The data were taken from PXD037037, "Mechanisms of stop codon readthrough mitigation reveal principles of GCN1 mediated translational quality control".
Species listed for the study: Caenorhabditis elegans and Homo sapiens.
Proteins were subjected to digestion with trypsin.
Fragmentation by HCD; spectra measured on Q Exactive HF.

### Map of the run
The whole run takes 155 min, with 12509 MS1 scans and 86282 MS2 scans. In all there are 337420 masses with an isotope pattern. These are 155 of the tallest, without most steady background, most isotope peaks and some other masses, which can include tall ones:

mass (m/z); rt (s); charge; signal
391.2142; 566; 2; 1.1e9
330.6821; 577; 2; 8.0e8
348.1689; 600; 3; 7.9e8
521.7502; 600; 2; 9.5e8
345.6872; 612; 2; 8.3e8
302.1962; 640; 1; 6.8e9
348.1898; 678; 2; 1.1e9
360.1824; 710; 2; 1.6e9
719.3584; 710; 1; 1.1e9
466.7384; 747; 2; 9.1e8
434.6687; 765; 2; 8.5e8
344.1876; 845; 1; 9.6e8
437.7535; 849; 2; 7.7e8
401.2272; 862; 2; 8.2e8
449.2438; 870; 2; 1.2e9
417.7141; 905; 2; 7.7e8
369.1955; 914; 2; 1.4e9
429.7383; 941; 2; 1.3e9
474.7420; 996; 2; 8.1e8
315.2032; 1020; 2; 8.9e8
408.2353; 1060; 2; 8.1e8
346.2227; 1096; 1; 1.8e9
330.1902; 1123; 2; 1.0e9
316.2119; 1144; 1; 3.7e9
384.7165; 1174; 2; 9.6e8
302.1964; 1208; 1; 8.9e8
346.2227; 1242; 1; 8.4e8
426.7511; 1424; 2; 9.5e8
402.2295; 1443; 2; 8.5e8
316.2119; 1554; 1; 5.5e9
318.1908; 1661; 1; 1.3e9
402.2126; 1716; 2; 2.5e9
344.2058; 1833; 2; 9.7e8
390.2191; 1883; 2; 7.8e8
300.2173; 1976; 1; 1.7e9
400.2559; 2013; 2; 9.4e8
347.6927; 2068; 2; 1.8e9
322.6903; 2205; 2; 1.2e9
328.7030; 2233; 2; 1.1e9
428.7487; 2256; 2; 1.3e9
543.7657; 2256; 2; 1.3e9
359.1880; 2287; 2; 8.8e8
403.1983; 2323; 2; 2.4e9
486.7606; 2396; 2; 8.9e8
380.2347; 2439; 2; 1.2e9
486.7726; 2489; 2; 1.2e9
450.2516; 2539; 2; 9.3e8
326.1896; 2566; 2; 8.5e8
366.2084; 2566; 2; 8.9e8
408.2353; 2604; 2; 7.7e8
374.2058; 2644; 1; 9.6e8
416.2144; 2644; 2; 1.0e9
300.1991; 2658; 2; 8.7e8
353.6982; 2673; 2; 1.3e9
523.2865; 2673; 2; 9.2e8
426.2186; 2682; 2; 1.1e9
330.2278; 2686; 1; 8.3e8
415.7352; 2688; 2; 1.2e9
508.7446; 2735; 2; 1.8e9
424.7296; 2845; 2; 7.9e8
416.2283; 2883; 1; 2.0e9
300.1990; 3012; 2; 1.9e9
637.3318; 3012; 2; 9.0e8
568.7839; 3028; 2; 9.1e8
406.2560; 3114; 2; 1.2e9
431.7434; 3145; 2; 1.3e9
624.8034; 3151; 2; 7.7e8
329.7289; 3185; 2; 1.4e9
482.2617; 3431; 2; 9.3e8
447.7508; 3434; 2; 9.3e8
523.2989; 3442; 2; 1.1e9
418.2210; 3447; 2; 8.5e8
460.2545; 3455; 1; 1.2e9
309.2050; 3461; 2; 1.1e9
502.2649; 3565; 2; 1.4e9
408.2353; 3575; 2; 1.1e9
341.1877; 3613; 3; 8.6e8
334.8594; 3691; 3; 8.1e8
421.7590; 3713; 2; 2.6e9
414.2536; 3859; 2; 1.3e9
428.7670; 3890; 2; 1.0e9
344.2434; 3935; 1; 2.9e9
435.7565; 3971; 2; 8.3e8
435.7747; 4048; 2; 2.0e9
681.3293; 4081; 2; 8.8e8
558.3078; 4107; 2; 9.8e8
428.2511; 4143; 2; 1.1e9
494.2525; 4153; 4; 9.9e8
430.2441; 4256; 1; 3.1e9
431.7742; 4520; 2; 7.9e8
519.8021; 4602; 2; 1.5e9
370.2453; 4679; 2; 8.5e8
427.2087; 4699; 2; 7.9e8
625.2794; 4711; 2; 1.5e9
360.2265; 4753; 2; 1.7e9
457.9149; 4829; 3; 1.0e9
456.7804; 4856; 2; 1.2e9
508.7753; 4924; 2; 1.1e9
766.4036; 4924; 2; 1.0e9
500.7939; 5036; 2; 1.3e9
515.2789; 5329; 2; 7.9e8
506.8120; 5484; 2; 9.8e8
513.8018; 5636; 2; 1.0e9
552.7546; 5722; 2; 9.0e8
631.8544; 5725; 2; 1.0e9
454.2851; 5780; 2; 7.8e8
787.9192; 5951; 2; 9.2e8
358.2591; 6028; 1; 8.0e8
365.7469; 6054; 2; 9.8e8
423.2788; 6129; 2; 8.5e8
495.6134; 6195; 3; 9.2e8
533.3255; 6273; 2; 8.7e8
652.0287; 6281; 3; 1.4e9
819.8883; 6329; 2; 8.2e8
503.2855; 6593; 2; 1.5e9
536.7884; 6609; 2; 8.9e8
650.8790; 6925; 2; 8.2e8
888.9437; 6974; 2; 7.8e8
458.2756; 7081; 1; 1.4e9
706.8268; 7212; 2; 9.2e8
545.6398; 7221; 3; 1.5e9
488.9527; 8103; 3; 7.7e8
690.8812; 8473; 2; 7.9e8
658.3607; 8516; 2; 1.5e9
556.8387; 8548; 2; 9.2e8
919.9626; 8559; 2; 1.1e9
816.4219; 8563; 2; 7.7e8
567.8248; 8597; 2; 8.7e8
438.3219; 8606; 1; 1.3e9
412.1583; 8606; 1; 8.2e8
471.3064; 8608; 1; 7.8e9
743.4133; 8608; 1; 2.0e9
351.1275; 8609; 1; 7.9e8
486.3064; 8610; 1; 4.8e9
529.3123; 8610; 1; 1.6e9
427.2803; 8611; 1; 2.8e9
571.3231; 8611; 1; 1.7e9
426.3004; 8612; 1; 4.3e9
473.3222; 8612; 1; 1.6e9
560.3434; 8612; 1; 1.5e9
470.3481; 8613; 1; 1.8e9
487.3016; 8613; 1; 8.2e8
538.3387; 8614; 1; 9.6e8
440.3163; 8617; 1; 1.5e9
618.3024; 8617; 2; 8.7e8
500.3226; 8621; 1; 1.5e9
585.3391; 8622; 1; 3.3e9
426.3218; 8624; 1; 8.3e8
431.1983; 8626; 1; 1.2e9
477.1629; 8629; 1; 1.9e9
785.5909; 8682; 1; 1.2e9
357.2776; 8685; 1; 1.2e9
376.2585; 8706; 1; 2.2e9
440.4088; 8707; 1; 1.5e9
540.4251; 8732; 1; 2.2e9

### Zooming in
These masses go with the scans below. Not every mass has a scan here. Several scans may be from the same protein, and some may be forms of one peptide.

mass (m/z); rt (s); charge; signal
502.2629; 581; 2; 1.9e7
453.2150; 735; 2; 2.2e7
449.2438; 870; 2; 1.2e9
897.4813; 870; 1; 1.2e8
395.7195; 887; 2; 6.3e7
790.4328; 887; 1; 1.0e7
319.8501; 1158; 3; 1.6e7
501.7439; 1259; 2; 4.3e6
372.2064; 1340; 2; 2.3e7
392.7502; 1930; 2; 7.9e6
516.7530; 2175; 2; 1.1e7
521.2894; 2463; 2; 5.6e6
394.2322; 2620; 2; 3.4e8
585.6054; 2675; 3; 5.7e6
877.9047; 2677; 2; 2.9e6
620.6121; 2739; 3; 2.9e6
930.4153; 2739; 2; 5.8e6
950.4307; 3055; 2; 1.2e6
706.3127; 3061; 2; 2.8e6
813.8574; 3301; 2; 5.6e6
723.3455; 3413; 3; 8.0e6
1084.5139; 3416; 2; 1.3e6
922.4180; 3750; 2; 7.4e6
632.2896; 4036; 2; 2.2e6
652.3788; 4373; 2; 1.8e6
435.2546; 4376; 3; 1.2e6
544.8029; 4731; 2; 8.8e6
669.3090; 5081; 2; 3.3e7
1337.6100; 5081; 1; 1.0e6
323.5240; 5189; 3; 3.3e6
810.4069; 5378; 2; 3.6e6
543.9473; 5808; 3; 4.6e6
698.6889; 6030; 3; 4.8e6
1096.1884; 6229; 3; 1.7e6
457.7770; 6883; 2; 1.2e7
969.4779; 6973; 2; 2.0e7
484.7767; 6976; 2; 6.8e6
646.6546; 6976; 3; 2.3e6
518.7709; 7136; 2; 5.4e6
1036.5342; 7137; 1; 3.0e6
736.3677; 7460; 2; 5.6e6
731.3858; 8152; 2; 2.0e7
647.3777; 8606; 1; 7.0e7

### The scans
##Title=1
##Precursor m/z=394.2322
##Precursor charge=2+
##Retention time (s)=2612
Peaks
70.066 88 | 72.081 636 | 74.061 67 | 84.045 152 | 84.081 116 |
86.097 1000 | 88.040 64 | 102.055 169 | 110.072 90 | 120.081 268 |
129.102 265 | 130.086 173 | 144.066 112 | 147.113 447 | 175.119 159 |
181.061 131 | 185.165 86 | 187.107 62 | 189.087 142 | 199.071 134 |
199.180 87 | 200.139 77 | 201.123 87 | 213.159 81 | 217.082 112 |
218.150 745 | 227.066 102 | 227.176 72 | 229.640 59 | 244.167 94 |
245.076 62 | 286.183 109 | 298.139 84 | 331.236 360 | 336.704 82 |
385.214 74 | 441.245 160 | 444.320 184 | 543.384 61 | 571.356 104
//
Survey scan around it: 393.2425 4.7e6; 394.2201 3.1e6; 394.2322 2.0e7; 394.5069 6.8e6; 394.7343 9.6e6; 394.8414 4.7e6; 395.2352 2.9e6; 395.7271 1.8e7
ID: no confident match

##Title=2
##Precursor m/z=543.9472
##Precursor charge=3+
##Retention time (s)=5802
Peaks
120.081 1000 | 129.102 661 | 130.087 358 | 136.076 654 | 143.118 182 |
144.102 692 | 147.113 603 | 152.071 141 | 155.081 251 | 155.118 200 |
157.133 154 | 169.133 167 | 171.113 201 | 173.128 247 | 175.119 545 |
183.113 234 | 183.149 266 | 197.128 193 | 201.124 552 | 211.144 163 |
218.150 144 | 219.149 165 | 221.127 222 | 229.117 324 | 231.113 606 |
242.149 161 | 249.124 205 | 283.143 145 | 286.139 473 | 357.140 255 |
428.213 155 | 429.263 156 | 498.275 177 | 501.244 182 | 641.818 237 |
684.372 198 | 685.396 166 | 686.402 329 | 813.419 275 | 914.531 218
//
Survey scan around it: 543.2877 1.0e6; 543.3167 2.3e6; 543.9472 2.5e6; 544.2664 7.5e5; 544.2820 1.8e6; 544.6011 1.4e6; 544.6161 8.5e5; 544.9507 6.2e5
ID: FTVPGSDIESVHVSR (90%)
Fragment ions: y1 175.119, y4 498.275, y6 684.372, y7 813.419, y12^2+ 641.818, y12^3+ 428.213, b2 249.124, b2-18 231.113, a2 221.127, PGSD internal 357.140, immonium F 120.081

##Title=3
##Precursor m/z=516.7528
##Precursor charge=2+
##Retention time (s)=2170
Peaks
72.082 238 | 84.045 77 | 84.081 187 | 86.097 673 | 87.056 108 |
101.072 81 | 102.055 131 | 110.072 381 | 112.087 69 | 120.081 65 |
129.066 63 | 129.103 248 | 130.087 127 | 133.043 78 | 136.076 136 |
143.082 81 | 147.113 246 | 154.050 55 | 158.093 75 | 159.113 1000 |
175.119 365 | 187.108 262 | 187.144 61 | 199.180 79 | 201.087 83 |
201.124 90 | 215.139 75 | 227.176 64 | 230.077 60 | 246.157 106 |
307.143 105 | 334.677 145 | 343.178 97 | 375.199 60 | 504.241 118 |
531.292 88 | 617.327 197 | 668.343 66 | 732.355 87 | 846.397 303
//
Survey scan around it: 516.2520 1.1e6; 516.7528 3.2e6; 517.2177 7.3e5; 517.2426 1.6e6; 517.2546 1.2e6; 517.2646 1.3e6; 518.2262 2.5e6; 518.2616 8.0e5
ID: SVNDLEEAR (99%)
Fragment ions: y1 175.119, y2 246.157, y3 375.199, y4 504.241, y5 617.327, y6 732.355, y7 846.397, b2 187.108, y1-17 158.093, a2 159.113, EA internal 201.087, ND internal 230.077, immonium V 72.082, immonium E-18 84.045, immonium L/I 86.097, immonium N 87.056, immonium E 102.055, immonium R-17 112.087

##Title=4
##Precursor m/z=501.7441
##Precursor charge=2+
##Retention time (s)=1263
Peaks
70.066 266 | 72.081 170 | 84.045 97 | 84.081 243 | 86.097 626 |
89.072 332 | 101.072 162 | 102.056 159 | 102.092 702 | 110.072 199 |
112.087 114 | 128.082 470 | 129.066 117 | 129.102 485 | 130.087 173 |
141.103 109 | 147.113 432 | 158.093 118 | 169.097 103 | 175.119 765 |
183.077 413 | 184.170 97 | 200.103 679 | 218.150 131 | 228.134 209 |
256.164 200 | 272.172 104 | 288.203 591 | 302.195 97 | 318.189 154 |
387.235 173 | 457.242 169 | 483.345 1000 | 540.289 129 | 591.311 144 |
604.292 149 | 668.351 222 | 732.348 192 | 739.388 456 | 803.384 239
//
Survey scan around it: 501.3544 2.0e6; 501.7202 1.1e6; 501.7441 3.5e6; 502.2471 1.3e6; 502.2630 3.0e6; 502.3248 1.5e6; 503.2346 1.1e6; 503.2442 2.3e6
ID: AQAGAGGM(+15.99)APR (99%)
Fragment ions: y1 175.119, y2 272.172, y6 604.292, y8 732.348, y9 803.384, b2 200.103, y1-17 158.093, y6-64 540.289, y8-64 668.351, y9-64 739.388, b2-17 183.077, immonium P 70.066, immonium Q-17 84.045, immonium Q 101.072, immonium R-17 112.087

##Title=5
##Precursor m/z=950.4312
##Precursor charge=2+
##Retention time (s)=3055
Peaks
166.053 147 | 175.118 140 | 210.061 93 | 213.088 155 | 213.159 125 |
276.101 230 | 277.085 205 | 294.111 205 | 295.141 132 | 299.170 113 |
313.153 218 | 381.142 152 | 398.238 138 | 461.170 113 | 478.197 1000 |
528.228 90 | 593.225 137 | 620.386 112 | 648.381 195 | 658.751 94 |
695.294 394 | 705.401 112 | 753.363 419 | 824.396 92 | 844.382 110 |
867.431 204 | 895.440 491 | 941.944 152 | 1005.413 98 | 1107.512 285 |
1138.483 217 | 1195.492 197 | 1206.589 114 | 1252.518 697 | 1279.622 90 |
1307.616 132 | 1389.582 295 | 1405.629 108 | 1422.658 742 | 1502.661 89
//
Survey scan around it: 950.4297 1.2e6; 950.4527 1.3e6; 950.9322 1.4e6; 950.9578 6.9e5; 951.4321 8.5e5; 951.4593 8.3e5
ID: RPAAAGNDAAPDVTDPSQM(+15.99) (99%)
Fragment ions: y1 166.053, y2 294.111, y3 381.142, y4 478.197, y5 593.225, y9 1005.413, b8 753.363, b9 824.396, b10 895.440, b12 1107.512, b13 1206.589, b14 1307.616, b15 1422.658, y2-18 276.101, y2-17 277.085, y4-17 461.170, b15-17 1405.629, b16-17 1502.661, PD internal 213.088, PSQ-18 internal 295.141, PSQ internal 313.153, PDVTD internal 528.228

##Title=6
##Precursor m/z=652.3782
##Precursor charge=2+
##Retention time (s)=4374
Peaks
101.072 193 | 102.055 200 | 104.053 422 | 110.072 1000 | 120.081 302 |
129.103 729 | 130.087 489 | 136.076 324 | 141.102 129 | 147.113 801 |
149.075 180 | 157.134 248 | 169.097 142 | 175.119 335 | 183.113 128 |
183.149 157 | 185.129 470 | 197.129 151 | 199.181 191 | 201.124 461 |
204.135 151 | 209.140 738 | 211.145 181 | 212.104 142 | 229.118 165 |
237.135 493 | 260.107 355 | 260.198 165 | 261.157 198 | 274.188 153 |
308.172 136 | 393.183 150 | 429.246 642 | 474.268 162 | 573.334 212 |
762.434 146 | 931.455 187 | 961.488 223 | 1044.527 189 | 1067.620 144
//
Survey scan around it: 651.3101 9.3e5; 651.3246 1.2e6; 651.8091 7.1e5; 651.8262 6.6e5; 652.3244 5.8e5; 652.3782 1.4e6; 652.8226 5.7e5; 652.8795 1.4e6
ID: HVALLNNIPANK (99%)
Fragment ions: y1 147.113, y2 261.157, y4 429.246, y10 1067.620, b2 237.135, b3 308.172, b7 762.434, y1-18 129.103, y1-17 130.087, a2 209.140, immonium H 110.072

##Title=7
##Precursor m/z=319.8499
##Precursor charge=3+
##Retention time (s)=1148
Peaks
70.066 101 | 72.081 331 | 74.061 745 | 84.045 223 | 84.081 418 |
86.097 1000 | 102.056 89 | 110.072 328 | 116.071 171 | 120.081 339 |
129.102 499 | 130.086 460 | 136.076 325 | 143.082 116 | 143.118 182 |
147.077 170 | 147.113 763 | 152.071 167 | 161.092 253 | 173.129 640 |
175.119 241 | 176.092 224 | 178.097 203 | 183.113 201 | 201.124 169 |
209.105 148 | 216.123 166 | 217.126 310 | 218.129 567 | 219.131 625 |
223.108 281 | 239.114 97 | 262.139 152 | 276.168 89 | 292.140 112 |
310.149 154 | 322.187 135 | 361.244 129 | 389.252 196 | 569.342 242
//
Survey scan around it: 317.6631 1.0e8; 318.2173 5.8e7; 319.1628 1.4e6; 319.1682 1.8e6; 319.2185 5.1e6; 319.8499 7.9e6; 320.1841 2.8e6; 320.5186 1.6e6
ID: TSSIAHTIK (25%)
Fragment ions: y1 147.113, y1^2+ 74.061, y3 361.244, y5 569.342, y1-18 129.102, y1-17 130.086, y5-18^2+ 276.168, a2 161.092, AHT-18 internal 292.140, AHT internal 310.149, IAH internal 322.187, immonium K-17 84.081, immonium L/I 86.097, immonium H 110.072

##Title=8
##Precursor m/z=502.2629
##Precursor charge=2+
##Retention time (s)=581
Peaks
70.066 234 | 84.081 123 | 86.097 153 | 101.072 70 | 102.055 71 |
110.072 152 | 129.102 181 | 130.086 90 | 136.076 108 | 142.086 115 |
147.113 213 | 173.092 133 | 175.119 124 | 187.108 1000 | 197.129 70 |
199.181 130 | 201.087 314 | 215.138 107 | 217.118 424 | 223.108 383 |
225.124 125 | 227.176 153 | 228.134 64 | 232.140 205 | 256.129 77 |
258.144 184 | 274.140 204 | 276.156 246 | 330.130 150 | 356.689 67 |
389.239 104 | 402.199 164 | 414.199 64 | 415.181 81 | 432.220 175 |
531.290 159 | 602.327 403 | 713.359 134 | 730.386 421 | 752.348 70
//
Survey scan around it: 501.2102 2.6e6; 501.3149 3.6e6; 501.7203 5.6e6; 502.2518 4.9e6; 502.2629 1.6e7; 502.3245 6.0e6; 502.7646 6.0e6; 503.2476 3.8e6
ID: SK(+58.01)QAVAEGR (75%)
Fragment ions: y1 175.119, y2 232.140, y4 432.220, y5 531.290, y6 602.327, y7 730.386, b2 274.140, b3 402.199, y7-17 713.359, y7-18^2+ 356.689, b2-18 256.129, immonium Q 101.072, immonium E 102.055

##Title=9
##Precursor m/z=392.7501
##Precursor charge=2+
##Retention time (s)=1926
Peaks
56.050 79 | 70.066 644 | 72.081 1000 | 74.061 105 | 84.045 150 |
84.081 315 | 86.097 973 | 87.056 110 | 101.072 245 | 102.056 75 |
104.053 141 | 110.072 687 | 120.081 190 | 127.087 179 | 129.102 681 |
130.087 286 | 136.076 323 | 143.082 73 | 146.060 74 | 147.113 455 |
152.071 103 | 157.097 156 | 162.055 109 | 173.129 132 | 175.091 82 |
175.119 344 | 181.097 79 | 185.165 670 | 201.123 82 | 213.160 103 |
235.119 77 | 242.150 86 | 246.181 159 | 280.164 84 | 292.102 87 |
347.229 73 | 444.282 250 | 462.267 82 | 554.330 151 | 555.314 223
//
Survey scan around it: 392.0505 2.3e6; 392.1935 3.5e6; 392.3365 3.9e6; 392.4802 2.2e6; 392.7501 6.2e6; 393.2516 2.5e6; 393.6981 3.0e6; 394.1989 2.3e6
ID: VIQPTVK (90%)
Fragment ions: y1 147.113, y2 246.181, y3 347.229, y4 444.282, b2 213.160, y1-18 129.102, y1-17 130.087, y5-18 554.330, y5-17 555.314, a2 185.165, TV-28 internal 173.129, TV internal 201.123, IQ internal 242.150, immonium P 70.066, immonium V 72.081, immonium T 74.061, immonium Q-17 84.045, immonium K-17 84.081, immonium L/I 86.097, immonium Q 101.072

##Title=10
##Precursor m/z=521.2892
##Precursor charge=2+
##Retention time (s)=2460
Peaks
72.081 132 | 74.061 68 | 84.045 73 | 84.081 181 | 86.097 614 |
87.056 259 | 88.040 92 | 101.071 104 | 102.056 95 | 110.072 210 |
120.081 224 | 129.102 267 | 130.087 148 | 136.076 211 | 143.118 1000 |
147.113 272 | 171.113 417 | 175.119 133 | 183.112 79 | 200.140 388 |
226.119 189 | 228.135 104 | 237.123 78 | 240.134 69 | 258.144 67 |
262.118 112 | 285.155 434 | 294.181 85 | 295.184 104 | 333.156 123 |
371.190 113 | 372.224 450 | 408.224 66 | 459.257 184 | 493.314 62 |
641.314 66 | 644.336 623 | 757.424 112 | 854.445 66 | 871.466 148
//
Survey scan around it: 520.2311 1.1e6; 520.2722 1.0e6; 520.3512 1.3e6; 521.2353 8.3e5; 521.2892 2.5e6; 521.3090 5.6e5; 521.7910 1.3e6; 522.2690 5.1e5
ID: GINIGQSPQK (99%)
Fragment ions: y1 147.113, y3 372.224, y4 459.257, y6 644.336, y7 757.424, y8 871.466, b2 171.113, b3 285.155, y1-18 129.102, y1-17 130.087, y2-17 258.144, y8-17 854.445, a2 143.118, IN-28 internal 200.140, PQ internal 226.119, IN internal 228.135, immonium Q-17 84.045, immonium K-17 84.081, immonium L/I 86.097, immonium N 87.056, immonium Q 101.071

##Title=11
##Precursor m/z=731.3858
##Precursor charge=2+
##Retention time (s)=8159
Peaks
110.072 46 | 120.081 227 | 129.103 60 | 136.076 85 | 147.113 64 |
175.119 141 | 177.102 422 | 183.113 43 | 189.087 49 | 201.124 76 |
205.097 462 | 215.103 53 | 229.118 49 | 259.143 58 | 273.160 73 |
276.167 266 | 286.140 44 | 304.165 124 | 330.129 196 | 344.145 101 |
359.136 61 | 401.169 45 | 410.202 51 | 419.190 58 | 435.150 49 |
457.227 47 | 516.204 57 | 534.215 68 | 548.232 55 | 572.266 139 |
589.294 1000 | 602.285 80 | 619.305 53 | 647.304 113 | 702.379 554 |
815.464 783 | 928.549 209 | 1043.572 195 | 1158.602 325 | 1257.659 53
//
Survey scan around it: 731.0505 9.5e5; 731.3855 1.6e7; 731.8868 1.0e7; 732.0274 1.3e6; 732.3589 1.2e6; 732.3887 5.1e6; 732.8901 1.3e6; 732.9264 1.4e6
ID: GFVDDIIIPSETR (99%)
Fragment ions: y1 175.119, y2 276.167, y5 589.294, y6 702.379, y7 815.464, y8 928.549, y9 1043.572, y10 1158.602, y11 1257.659, b2 205.097, b3 304.165, b4 419.190, b5 534.215, b6 647.304, y2-17 259.143, y5-17 572.266, b5-18 516.204, a2 177.102, a6 619.305, DI-28 internal 201.124, VD internal 215.103, DI internal 229.118, VDD internal 330.129, DDI internal 344.145, DDII internal 457.227, immonium F 120.081

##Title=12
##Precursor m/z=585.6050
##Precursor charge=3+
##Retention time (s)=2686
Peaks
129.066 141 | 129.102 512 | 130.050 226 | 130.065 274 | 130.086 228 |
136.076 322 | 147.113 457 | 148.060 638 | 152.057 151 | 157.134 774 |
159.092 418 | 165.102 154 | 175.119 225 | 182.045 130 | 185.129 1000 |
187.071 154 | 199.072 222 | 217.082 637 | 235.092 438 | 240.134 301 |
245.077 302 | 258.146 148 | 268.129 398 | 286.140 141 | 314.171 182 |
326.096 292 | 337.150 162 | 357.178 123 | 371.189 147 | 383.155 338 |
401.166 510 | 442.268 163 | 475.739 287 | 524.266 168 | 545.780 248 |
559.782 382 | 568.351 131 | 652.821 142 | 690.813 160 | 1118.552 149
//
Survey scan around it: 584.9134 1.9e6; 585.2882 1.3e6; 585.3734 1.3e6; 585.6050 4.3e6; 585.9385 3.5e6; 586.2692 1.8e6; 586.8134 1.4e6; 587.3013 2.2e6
ID: KIEAQHENPAWESSE (98%)
Fragment ions: y1 148.060, y2 235.092, b4 442.268, b8^2+ 475.739, b9^2+ 524.266, b10 1118.552, b10^2+ 559.782, b11^2+ 652.821, y1-18 130.050, y2-18 217.082, IEA internal 314.171, immonium W 159.092

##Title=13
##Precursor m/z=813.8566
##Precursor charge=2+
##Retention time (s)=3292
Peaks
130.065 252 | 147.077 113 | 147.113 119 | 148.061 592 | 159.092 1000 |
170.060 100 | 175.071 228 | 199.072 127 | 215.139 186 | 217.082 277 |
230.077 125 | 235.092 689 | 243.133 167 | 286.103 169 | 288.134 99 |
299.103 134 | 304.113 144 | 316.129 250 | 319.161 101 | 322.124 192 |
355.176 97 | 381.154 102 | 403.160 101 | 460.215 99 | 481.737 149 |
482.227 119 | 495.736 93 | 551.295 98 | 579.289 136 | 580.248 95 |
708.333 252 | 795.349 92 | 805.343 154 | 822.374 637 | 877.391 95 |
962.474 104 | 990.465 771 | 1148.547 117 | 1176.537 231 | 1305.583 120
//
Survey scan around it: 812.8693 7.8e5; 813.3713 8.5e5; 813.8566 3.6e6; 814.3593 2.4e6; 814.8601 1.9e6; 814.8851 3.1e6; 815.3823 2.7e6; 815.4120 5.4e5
Compared with scan 12, the neutral mass is about 128.09 Da lighter. The peaks in common include that scan's y1 and y2. Shifted by that mass, divided by the ion's charge: that scan's b9^2+ to 460.215 (b8^2+ here), b10 to 990.465 (b9 here), b10^2+ to 495.736 (b9^2+ here).
ID: IEAQHENPAWESSE (99%)
Fragment ions: y1 148.061, y2 235.092, y3 322.124, y7 805.343, b2 243.133, b5 579.289, b6 708.333, b7 822.374, b8^2+ 460.215, b9 990.465, b9^2+ 495.736, b10 1176.537, b11 1305.583, y2-18 217.082, y3-18 304.113, a2 215.139, a5 551.295, a9 962.474, a10 1148.547, SS-28 internal 147.077, SS internal 175.071, WE-28 internal 288.134, WE internal 316.129, PAW internal 355.176, HEN internal 381.154, WES internal 403.160, immonium W 159.092

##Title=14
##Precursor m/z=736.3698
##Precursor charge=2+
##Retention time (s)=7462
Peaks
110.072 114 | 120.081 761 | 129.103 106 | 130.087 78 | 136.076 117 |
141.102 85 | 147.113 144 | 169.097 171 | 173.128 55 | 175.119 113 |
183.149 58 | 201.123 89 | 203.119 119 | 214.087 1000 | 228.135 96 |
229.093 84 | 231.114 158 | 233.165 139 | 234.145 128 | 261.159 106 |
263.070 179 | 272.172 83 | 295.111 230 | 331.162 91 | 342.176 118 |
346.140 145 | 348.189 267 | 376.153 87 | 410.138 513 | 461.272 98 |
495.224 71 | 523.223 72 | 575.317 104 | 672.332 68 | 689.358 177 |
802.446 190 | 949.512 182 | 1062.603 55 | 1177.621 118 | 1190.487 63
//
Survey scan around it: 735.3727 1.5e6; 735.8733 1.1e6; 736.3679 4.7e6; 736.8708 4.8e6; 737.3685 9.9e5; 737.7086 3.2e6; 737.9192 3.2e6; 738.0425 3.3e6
ID: FM(+15.99)DLFLNNINSK (99%)
Fragment ions: y1 147.113, y2 234.145, y3 348.189, y4 461.272, y5 575.317, y6 689.358, y7 802.446, y8 949.512, y9 1062.603, y10 1177.621, b2 295.111, b3 410.138, b4 523.223, y1-18 129.103, y1-17 130.087, y3-17 331.162, y6-17 672.332, b2-64 231.114, b3-64 346.140, a4 495.224, LN internal 228.135, NN internal 229.093, LF-28 internal 233.165, LF internal 261.159, M(+15.99)D internal 263.070, LNN internal 342.176, M(+15.99)DL internal 376.153, immonium F 120.081

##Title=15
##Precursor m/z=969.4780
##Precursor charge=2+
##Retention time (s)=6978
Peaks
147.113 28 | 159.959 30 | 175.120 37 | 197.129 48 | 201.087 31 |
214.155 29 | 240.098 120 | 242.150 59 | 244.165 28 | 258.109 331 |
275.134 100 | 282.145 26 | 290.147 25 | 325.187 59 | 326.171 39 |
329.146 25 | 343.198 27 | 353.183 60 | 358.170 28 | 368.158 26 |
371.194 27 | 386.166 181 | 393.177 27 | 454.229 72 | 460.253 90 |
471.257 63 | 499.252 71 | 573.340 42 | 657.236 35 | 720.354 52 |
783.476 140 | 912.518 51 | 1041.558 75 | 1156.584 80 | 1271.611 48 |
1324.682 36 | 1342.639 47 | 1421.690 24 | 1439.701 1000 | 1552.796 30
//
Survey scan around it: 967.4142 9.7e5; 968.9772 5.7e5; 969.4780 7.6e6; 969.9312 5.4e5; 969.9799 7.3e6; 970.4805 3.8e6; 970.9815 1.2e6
ID: GAEQIPADDEEPIIGIRD (99%)
Fragment ions: y2 290.147, y4 460.253, y5 573.340, y7 783.476, y8 912.518, y9 1041.558, y10 1156.584, y11 1271.611, y12 1342.639, y13 1439.701, y13^2+ 720.354, y14 1552.796, b3 258.109, b4 386.166, b5 499.252, y13-18 1421.690, b3-18 240.098, b4-18 368.158, a4 358.170, a5 471.257, AE internal 201.087, QI-28 internal 214.155, QI internal 242.150, AEQ internal 329.146, EQI-18 internal 353.183, EQI internal 371.194, PADDEE internal 657.236

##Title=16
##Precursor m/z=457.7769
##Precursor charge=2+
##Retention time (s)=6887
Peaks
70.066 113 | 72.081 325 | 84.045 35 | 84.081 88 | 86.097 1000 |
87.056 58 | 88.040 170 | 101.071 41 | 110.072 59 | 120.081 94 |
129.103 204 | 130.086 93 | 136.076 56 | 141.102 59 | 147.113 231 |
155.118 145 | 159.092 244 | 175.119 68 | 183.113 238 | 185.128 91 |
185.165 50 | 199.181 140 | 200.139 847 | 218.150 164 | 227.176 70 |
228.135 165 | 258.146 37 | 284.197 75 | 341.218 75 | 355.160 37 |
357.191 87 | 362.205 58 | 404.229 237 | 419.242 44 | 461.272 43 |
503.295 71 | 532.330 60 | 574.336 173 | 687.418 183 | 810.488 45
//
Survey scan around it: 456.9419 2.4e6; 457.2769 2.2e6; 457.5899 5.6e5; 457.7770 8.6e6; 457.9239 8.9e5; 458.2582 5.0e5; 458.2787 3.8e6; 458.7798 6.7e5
ID: NLLAVWAK (99%)
Fragment ions: y1 147.113, y2 218.150, y3 404.229, y4 503.295, y5 574.336, y6 687.418, b2 228.135, b3 341.218, y1-18 129.103, y1-17 130.086, a1 87.056, a2 200.139, LA internal 185.128, LL-28 internal 199.181, LL internal 227.176, LAV internal 284.197, AVW internal 357.191, immonium V 72.081, immonium K-17 84.081, immonium L/I 86.097, immonium W 159.092

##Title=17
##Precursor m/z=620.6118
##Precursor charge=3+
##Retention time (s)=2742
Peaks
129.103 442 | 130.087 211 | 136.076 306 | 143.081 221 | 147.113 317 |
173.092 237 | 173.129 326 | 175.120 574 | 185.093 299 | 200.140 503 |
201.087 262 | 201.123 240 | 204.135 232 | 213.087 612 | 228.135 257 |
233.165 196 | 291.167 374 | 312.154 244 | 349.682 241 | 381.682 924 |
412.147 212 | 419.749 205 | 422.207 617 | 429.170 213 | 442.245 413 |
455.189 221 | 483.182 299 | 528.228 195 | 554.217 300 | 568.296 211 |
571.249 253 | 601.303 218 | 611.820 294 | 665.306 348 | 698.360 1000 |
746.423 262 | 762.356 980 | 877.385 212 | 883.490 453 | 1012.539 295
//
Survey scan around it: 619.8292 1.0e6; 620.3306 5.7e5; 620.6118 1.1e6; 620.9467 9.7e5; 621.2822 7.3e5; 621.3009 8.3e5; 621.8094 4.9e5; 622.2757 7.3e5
ID: AAGNDAAPDVTDPSQM(+15.99)QR (90%)
Fragment ions: y1 175.120, y5 665.306, y6 762.356, y6^2+ 381.682, y7 877.385, b2 143.081, b5 429.170, b7 571.249, y5-64 601.303, y6-64 698.360, y6-64^2+ 349.682, b5-17 412.147, b6-17 483.182, b7-17 554.217, PDV internal 312.154, PDVTD internal 528.228

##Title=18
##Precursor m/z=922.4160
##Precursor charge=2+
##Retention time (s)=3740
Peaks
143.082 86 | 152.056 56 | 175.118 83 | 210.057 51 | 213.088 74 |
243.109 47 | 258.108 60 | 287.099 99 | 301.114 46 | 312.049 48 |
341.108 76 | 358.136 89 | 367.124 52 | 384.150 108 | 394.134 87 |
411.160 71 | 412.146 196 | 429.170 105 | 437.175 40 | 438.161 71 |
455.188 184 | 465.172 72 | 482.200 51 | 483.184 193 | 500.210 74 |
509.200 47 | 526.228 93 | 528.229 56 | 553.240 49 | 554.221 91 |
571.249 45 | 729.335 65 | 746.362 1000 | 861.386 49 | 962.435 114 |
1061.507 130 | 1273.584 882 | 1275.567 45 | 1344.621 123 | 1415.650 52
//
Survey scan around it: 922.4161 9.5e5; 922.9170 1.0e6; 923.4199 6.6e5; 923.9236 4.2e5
Against scan 17, this peptide measures about 16.00 Da lighter. Shared peaks include that scan's b2, b5, b7 and y1. Moved by the same mass: that scan's y6 to 746.362, y7 to 861.386.
ID: AAGNDAAPDVTDPSQMQR (99%)
Fragment ions: y1 175.118, y6 746.362, y7 861.386, y8 962.435, y9 1061.507, y11 1273.584, y12 1344.621, y13 1415.650, b2 143.082, b5 429.170, b6 500.210, b7 571.249, y6-17 729.335, b5-18 411.160, b5-17 412.146, b6-18 482.200, b6-17 483.184, b7-18 553.240, b7-17 554.221, PD internal 213.088, AGN internal 243.109, DAA internal 258.108, GND internal 287.099, NDA internal 301.114, AGND internal 358.136, PDVTD internal 528.229

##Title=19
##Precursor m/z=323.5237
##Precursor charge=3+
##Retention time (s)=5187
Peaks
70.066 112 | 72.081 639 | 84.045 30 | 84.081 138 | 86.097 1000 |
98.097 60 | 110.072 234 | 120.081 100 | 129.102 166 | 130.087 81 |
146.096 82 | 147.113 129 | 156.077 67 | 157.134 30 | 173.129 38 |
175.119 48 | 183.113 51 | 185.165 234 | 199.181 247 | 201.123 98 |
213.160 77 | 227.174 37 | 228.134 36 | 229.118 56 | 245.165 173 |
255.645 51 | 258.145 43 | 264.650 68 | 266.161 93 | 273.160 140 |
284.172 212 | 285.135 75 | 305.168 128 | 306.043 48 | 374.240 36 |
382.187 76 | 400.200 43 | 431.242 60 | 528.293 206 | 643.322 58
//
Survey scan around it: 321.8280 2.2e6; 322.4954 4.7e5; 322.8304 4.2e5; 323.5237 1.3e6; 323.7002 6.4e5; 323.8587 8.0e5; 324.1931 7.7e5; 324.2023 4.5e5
ID: VLIDPFHK (99%)
Fragment ions: y1 147.113, y2 284.172, y3 431.242, y4 528.293, y4^2+ 264.650, y5 643.322, b2 213.160, y1-18 129.102, y1-17 130.087, y2-18 266.161, a2 185.165, LI-28 internal 199.181, ID-28 internal 201.123, LI internal 227.174, ID internal 229.118, FH internal 285.135, PFH internal 382.187, immonium P 70.066, immonium V 72.081, immonium K-17 84.081, immonium L/I 86.097, immonium H 110.072, immonium F 120.081

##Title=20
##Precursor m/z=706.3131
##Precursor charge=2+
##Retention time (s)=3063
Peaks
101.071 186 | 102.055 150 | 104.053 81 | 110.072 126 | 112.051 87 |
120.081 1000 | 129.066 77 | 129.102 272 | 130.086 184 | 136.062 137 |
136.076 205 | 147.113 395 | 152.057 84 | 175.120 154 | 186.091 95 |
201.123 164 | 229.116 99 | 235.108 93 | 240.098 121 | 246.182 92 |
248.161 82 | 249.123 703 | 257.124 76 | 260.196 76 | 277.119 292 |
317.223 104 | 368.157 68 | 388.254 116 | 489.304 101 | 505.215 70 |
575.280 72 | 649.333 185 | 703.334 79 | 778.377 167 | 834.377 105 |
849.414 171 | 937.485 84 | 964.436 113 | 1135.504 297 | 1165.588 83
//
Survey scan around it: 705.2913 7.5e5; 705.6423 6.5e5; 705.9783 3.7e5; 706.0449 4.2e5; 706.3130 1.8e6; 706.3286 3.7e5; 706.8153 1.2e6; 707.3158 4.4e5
ID: FEGNDAEC(+57.02)TAGLK (99%)
Fragment ions: y1 147.113, y2 260.196, y4 388.254, y5 489.304, y6 649.333, y7 778.377, y8 849.414, y9 964.436, y11 1135.504, b2 277.119, y1-18 129.102, y1-17 130.086, a2 249.123, AG-28 internal 101.071, AG internal 129.066, immonium E 102.055, immonium F 120.081

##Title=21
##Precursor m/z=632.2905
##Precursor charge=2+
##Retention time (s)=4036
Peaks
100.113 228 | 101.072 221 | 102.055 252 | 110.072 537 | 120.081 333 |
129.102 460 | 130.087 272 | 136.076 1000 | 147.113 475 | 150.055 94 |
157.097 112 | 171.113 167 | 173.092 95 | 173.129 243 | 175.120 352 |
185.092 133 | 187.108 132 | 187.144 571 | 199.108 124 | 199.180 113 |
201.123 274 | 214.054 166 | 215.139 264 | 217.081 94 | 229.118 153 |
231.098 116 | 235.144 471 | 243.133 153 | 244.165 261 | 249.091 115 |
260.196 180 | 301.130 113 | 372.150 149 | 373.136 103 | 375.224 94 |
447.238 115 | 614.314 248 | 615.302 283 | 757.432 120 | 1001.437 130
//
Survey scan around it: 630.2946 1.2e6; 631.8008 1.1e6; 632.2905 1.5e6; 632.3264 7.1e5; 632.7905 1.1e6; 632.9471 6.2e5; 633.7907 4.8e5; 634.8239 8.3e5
ID: VYEDFYHYK (90%)
Fragment ions: y1 147.113, y3 447.238, y7 1001.437, y1-18 129.102, y1-17 130.087, a2 235.144, immonium E 102.055, immonium H 110.072, immonium F 120.081, immonium Y 136.076

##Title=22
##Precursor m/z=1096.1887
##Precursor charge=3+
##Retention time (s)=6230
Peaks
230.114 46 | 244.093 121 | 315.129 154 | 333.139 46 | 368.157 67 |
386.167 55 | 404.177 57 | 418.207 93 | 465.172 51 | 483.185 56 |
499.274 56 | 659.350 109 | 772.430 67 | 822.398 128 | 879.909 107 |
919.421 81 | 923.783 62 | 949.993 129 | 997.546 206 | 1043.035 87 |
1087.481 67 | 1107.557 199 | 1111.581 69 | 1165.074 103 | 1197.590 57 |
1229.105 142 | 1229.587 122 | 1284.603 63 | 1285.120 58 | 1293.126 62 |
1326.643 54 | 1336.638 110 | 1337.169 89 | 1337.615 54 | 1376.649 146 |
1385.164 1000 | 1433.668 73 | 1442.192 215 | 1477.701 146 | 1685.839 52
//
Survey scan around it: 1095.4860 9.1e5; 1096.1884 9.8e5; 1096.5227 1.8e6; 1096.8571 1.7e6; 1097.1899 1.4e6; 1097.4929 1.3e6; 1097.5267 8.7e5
ID: SSSAANPSQQDEWGRPVYSQNPQLGAIGGER (99%)
Fragment ions: y4 418.207, y7 659.350, y8 772.430, y10 997.546, y10^2+ 499.274, y11 1111.581, y16 1685.839, y18^2+ 949.993, y19^2+ 1043.035, y20^2+ 1107.557, y21^2+ 1165.074, y22^2+ 1229.105, y23^2+ 1293.126, y24^2+ 1336.638, y25^2+ 1385.164, y26^2+ 1442.192, y27^2+ 1477.701, b4 333.139, b5 404.177, y23-17^2+ 1284.603, y25-17^2+ 1376.649, y26-17^2+ 1433.668, b3-18 244.093, b4-18 315.129, b5-18 386.167, SAA internal 230.114

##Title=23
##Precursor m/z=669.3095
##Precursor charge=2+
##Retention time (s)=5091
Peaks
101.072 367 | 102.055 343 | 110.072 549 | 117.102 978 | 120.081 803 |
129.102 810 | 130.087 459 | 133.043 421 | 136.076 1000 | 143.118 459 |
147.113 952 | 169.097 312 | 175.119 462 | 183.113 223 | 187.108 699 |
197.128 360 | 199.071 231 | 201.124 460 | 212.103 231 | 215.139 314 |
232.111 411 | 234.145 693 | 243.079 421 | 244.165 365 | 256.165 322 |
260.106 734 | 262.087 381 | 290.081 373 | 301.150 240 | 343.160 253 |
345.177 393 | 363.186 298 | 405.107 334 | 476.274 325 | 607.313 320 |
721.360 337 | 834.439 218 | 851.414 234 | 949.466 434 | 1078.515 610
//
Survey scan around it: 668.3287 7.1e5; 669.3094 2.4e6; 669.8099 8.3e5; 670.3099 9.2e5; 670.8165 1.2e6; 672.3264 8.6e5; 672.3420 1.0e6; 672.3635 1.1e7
ID: VC(+57.02)EDLNMLESK (99%)
Fragment ions: y1 147.113, y2 234.145, y3 363.186, y4 476.274, y5 607.313, y6 721.360, y7 834.439, y8 949.466, y9 1078.515, b2 260.106, y1-18 129.102, y1-17 130.087, y3-18 345.177, a2 232.111, DLN internal 343.160, C(+57.02)ED internal 405.107, immonium E 102.055, immonium C(cam) 133.043

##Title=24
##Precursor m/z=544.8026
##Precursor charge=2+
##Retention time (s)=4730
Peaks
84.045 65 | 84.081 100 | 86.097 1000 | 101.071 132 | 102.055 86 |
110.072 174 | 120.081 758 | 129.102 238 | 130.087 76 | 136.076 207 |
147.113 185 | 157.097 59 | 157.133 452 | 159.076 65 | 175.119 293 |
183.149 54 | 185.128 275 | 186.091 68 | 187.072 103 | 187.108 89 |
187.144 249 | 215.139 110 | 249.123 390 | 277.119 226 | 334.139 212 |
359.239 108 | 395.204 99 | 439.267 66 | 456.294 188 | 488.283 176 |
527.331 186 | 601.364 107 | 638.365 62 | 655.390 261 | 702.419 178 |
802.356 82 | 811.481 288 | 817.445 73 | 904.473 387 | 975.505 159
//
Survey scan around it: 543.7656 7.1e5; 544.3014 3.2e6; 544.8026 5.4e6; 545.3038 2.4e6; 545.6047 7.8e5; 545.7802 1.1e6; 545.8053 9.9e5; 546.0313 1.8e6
ID: LASDTIEALR (99%)
Fragment ions: y1 175.119, y3 359.239, y4 488.283, y5 601.364, y6 702.419, y7 817.445, y8 904.473, y9 975.505, b2 185.128, a2 157.133, immonium E-18 84.045, immonium L/I 86.097, immonium E 102.055

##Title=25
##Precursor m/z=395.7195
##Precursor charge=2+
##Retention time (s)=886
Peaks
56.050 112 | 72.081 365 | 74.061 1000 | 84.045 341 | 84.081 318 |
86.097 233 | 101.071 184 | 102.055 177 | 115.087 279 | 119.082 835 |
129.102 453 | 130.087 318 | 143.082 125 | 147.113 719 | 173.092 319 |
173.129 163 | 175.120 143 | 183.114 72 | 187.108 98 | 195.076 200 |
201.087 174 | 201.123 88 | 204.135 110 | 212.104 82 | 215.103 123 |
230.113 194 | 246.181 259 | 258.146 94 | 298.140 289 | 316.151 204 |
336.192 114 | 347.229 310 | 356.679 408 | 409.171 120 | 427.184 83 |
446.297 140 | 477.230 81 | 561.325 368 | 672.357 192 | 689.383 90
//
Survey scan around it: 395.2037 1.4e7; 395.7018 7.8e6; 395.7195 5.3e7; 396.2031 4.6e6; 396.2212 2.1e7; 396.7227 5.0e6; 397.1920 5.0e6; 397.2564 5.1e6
ID: TQDVTVK (99%)
Fragment ions: y1 147.113, y2 246.181, y3 347.229, y4 446.297, y5 561.325, y6 689.383, b2 230.113, y1-18 129.102, y1-17 130.087, y6-17 672.357, y6-18^2+ 336.192, b2-18 212.104, b4-17 427.184, a1 74.061, VT-28 internal 173.129, VT-18 internal 183.114, DV-28 internal 187.108, VT internal 201.123, DV internal 215.103, DVT-18 internal 298.140, DVT internal 316.151, immonium V 72.081, immonium Q-17 84.045, immonium K-17 84.081, immonium Q 101.071

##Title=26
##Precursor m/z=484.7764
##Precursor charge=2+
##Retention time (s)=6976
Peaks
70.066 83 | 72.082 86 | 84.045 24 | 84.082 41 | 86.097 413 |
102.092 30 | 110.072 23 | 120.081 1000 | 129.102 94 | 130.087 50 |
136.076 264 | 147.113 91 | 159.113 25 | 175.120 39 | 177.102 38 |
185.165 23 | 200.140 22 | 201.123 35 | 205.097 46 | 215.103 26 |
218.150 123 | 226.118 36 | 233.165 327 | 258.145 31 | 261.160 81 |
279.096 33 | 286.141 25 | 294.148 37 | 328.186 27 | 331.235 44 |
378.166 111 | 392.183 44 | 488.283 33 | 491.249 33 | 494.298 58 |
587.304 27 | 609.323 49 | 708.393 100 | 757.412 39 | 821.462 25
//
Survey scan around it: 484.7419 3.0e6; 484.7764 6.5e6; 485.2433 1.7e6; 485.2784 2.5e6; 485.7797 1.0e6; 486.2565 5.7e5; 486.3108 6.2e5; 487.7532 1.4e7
ID: FLVDYLAK (99%)
Fragment ions: y1 147.113, y2 218.150, y3 331.235, y4 494.298, y5 609.323, y6 708.393, b2 261.160, y1-18 129.102, y1-17 130.087, y2-18 200.140, y2-17 201.123, a2 233.165, VD internal 215.103, DY internal 279.096, LVD internal 328.186, VDY internal 378.166, DYL internal 392.183, LVDY internal 491.249, immonium V 72.082, immonium K-17 84.082, immonium L/I 86.097, immonium F 120.081, immonium Y 136.076

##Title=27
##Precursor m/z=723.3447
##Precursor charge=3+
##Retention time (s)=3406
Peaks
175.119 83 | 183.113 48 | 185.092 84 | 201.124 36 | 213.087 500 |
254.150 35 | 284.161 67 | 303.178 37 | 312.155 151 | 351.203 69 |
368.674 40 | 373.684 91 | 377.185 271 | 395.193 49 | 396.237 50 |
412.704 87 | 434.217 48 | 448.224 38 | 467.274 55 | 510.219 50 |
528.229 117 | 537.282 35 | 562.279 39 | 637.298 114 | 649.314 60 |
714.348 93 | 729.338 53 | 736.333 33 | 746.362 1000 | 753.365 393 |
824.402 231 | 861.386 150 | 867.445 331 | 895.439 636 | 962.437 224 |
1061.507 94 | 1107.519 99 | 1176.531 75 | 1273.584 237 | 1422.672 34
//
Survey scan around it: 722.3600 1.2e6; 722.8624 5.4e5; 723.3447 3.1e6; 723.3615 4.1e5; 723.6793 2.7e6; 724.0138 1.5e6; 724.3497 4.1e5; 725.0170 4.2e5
Relative to scan 18, this peptide measures about 324.19 Da heavier. Shared peaks include that scan's y1, y6, y7, y8, y9 and y11. Moved by the same mass: scan 18's b2 to 467.274 (b5 here), b5 to 753.365 (b8 here), b6 to 824.402 (b9 here), b7 to 895.439 (b10 here).
ID: RPAAAGNDAAPDVTDPSQMQR (99%)
Fragment ions: y1 175.119, y2 303.178, y3 434.217, y4 562.279, y5 649.314, y6 746.362, y6^2+ 373.684, y7 861.386, y8 962.437, y9 1061.507, y10 1176.531, y11 1273.584, y11^2+ 637.298, b4 396.237, b5 467.274, b8 753.365, b8^2+ 377.185, b9 824.402, b9^2+ 412.704, b10 895.439, b10^2+ 448.224, b12 1107.519, b15 1422.672, y6-17 729.338, b8-17 736.333, b8-17^2+ 368.674, a10 867.445, VT-18 internal 183.113, PS internal 185.092, VT internal 201.124, PD internal 213.087, PDV internal 312.155, PDVTD internal 528.229

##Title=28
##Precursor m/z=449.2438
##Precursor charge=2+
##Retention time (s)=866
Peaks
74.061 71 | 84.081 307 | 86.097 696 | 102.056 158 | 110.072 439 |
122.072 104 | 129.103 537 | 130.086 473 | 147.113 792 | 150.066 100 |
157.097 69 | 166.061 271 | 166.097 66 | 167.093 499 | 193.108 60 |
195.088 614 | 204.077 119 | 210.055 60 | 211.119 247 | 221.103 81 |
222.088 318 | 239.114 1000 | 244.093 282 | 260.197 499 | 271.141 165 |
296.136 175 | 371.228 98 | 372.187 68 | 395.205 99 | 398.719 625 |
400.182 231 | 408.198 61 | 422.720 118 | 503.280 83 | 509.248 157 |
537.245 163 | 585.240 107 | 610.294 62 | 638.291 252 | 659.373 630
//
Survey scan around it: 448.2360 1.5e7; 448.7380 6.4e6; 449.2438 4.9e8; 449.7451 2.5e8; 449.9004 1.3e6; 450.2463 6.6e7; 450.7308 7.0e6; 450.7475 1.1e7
ID: THGVNELK (99%)
Fragment ions: y1 147.113, y2 260.197, y4 503.280, y6 659.373, y7^2+ 398.719, b2 239.114, b3 296.136, b4 395.205, b5 509.248, b6 638.291, y1-18 129.103, y1-17 130.086, y3-18 371.228, b2-18 221.103, a1 74.061, a2 211.119, a6 610.294, GV internal 157.097, HG-28 internal 167.093, HG internal 195.088, NE internal 244.093, GVN internal 271.141, GVNE internal 400.182, HGVN internal 408.198, immonium K-17 84.081, immonium L/I 86.097, immonium E 102.056, immonium H 110.072

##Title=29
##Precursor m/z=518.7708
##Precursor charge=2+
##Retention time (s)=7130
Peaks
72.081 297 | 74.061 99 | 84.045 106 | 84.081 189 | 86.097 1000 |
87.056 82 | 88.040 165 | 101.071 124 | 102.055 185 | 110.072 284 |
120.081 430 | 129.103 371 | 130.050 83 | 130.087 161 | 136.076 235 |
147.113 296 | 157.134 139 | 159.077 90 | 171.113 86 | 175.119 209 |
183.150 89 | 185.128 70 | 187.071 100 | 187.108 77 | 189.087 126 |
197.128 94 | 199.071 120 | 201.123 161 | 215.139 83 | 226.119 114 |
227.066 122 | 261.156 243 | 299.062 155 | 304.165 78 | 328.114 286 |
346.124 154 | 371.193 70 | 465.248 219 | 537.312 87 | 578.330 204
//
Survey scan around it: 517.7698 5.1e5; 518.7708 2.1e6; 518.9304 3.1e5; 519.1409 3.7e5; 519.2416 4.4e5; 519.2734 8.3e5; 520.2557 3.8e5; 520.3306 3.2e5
ID: (+42.01)-SDTILGFNK (99%)
Fragment ions: y1 147.113, y2 261.156, y4 465.248, y5 578.330, b1 130.050, b3 346.124, y1-18 129.103, y1-17 130.087, b2-18 227.066, b3-18 328.114, a1 102.055, LG internal 171.113, TI-18 internal 197.128, TI internal 215.139, immonium T 74.061, immonium K-17 84.081, immonium L/I 86.097, immonium N 87.056, immonium D 88.040, immonium F 120.081

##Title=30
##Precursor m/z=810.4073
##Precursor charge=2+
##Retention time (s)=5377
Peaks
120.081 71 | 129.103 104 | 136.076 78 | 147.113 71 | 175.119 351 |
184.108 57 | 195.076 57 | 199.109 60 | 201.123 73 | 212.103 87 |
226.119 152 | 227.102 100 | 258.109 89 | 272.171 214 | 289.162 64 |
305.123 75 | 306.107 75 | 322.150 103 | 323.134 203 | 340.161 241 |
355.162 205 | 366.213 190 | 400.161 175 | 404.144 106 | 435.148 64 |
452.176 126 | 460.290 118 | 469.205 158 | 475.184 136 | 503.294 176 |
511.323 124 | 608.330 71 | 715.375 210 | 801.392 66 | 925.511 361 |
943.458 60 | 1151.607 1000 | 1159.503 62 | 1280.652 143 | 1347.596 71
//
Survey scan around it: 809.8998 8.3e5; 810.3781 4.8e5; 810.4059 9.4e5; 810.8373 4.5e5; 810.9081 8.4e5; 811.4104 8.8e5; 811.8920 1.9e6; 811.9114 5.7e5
ID: NPQEPEPLPDLSQR (99%)
Fragment ions: y1 175.119, y4 503.294, y6 715.375, y8 925.511, y10 1151.607, y11 1280.652, b2 212.103, b3 340.161, b4 469.205, b2-17 195.076, b3-18 322.150, b3-17 323.134, b4-17 452.176, a2 184.108, EP-28 internal 199.109, LS internal 201.123, PQ internal 226.119, EP internal 227.102, QE internal 258.109, PQE internal 355.162

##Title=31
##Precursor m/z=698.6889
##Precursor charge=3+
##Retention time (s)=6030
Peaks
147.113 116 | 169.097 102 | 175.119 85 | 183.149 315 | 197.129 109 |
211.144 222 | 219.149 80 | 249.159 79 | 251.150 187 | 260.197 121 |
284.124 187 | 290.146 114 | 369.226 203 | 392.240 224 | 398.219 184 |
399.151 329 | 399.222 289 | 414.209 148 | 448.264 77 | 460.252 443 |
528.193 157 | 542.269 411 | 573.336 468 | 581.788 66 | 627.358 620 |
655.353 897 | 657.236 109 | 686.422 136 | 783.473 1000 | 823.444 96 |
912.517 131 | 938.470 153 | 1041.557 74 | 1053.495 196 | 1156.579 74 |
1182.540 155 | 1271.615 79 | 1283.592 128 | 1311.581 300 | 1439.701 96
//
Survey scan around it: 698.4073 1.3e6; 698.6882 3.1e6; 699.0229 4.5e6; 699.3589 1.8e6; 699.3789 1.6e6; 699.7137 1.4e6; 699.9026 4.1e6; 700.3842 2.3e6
Against scan 15, the neutral mass is about 156.10 Da heavier. The peaks in common include that scan's y4, y5, y7, y8, y9, y10, y11 and y13. Moved by the same mass: that scan's b3 to 414.209 (b4 here), b4 to 542.269 (b5 here), b5 to 655.353 (b6 here).
ID: RGAEQIPADDEEPIIGIRD (99%)
Fragment ions: y2 290.146, y4 460.252, y5 573.336, y6 686.422, y7 783.473, y7^2+ 392.240, y8 912.517, y9 1041.557, y10 1156.579, y11 1271.615, y13 1439.701, b4 414.209, b5 542.269, b6 655.353, b8 823.444, b9 938.470, b10 1053.495, b11 1182.540, b12 1311.581, a6 627.358, a12 1283.592, PA internal 169.097, IP-28 internal 183.149, IP internal 211.144, PAD internal 284.124, PADD internal 399.151, PADDE internal 528.193, PADDEE internal 657.236

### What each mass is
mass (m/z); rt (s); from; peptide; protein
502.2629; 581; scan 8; SK(+58.01)QAVAEGR (uncertain); rpl-15, if the peptide is right
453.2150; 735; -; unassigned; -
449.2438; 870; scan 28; THGVNELK; rpl-15
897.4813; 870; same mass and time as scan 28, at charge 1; THGVNELK; rpl-15
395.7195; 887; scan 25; TQDVTVK; pcn-1
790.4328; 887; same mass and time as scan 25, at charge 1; TQDVTVK; pcn-1
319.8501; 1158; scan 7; TSSIAHTIK (only a guess); pccb-1, if the peptide is right
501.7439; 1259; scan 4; AQAGAGGM(+15.99)APR; tomm-20
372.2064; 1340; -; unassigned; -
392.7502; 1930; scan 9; VIQPTVK; nhl-2
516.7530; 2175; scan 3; SVNDLEEAR; nhl-2
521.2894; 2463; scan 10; GINIGQSPQK; cpr-3
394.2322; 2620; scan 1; unassigned; -
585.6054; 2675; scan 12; KIEAQHENPAWESSE; tsp-2
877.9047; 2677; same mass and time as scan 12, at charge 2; KIEAQHENPAWESSE; tsp-2
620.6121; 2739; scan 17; AAGNDAAPDVTDPSQM(+15.99)QR; tomm-20
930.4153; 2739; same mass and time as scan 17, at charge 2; AAGNDAAPDVTDPSQM(+15.99)QR; tomm-20
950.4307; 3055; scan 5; RPAAAGNDAAPDVTDPSQM(+15.99); tomm-20
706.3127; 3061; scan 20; FEGNDAEC(+57.02)TAGLK; fcp-1
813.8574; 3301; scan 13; IEAQHENPAWESSE; tsp-2
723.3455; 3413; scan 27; RPAAAGNDAAPDVTDPSQMQR; tomm-20
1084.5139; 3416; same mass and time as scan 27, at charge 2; RPAAAGNDAAPDVTDPSQMQR; tomm-20
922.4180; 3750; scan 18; AAGNDAAPDVTDPSQMQR; tomm-20
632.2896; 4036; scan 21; VYEDFYHYK; cpr-3
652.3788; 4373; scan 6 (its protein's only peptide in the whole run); HVALLNNIPANK; ttyh-1 (rests on one peptide)
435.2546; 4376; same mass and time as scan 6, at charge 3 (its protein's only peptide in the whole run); HVALLNNIPANK; ttyh-1 (rests on one peptide)
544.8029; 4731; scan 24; LASDTIEALR; acdh-13
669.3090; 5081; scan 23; VC(+57.02)EDLNMLESK; pccb-1
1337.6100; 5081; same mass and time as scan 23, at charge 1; VC(+57.02)EDLNMLESK; pccb-1
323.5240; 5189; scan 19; VLIDPFHK; rpl-15
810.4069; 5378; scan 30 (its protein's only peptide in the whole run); NPQEPEPLPDLSQR; Transmembrane protein (O45723) (rests on one peptide)
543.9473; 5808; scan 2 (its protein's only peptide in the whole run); FTVPGSDIESVHVSR; ATP-dependent Clp protease ATP-binding subunit clpX-like, mitochondrial (P90788) (rests on one peptide)
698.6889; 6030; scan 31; RGAEQIPADDEEPIIGIRD; sid-5
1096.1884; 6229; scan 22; SSSAANPSQQDEWGRPVYSQNPQLGAIGGER; nhl-2
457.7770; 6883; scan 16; NLLAVWAK; rpn-12
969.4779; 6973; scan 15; GAEQIPADDEEPIIGIRD; sid-5
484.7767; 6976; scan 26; FLVDYLAK; nduo-5
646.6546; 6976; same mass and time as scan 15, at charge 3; GAEQIPADDEEPIIGIRD; sid-5
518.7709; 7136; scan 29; (+42.01)-SDTILGFNK; tomm-20
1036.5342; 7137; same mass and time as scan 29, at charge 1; (+42.01)-SDTILGFNK; tomm-20
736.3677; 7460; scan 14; FM(+15.99)DLFLNNINSK; nduo-5
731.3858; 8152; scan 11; GFVDDIIIPSETR; pccb-1
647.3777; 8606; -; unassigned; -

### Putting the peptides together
- Scans 3, 9 and 22: 3 peptides of B box-type domain-containing protein (nhl-2, Q19818). These scans cover residues 341-349, 441-447 and 472-502 of its 1032 residues.
- Scans 4, 5, 17, 18, 27 and 29: 5 peptides of Mitochondrial import receptor subunit TOM20 homolog (tomm-20, Q19766). These scans cover residues 2-10 and 51-82 of its 188 residues.
- Scans 10 and 21: 2 peptides of Cathepsin B-like cysteine proteinase 3 (cpr-3, P43507). These scans cover residues 24-33 and 261-269 of its 370 residues.
- Scans 11 and 23: 2 peptides of Propionyl-CoA carboxylase beta chain, mitochondrial (pccb-1, Q20676). These scans cover residues 497-509 and 512-522 of its 536 residues. Scan 7 may belong here too.
- Scans 12 and 13: 2 peptides of TetraSPanin family (tsp-2, Q95QY8). These scans cover residues 220-234 of its 234 residues.
- Scans 14 and 26: 2 peptides of NADH-ubiquinone oxidoreductase chain 5 (nduo-5, P24896). These scans cover residues 463-470 and 481-492 of its 527 residues.
- Scans 15 and 31: 2 peptides of Systemic RNA interference defective protein 5 (sid-5, Q19443). These scans cover residues 49-67 of its 67 residues.
- Scans 19 and 28: 2 peptides of Large ribosomal subunit protein eL15 (rpl-15, P91374). These scans cover residues 86-93 and 133-140 of its 204 residues. Scan 8 may belong here too.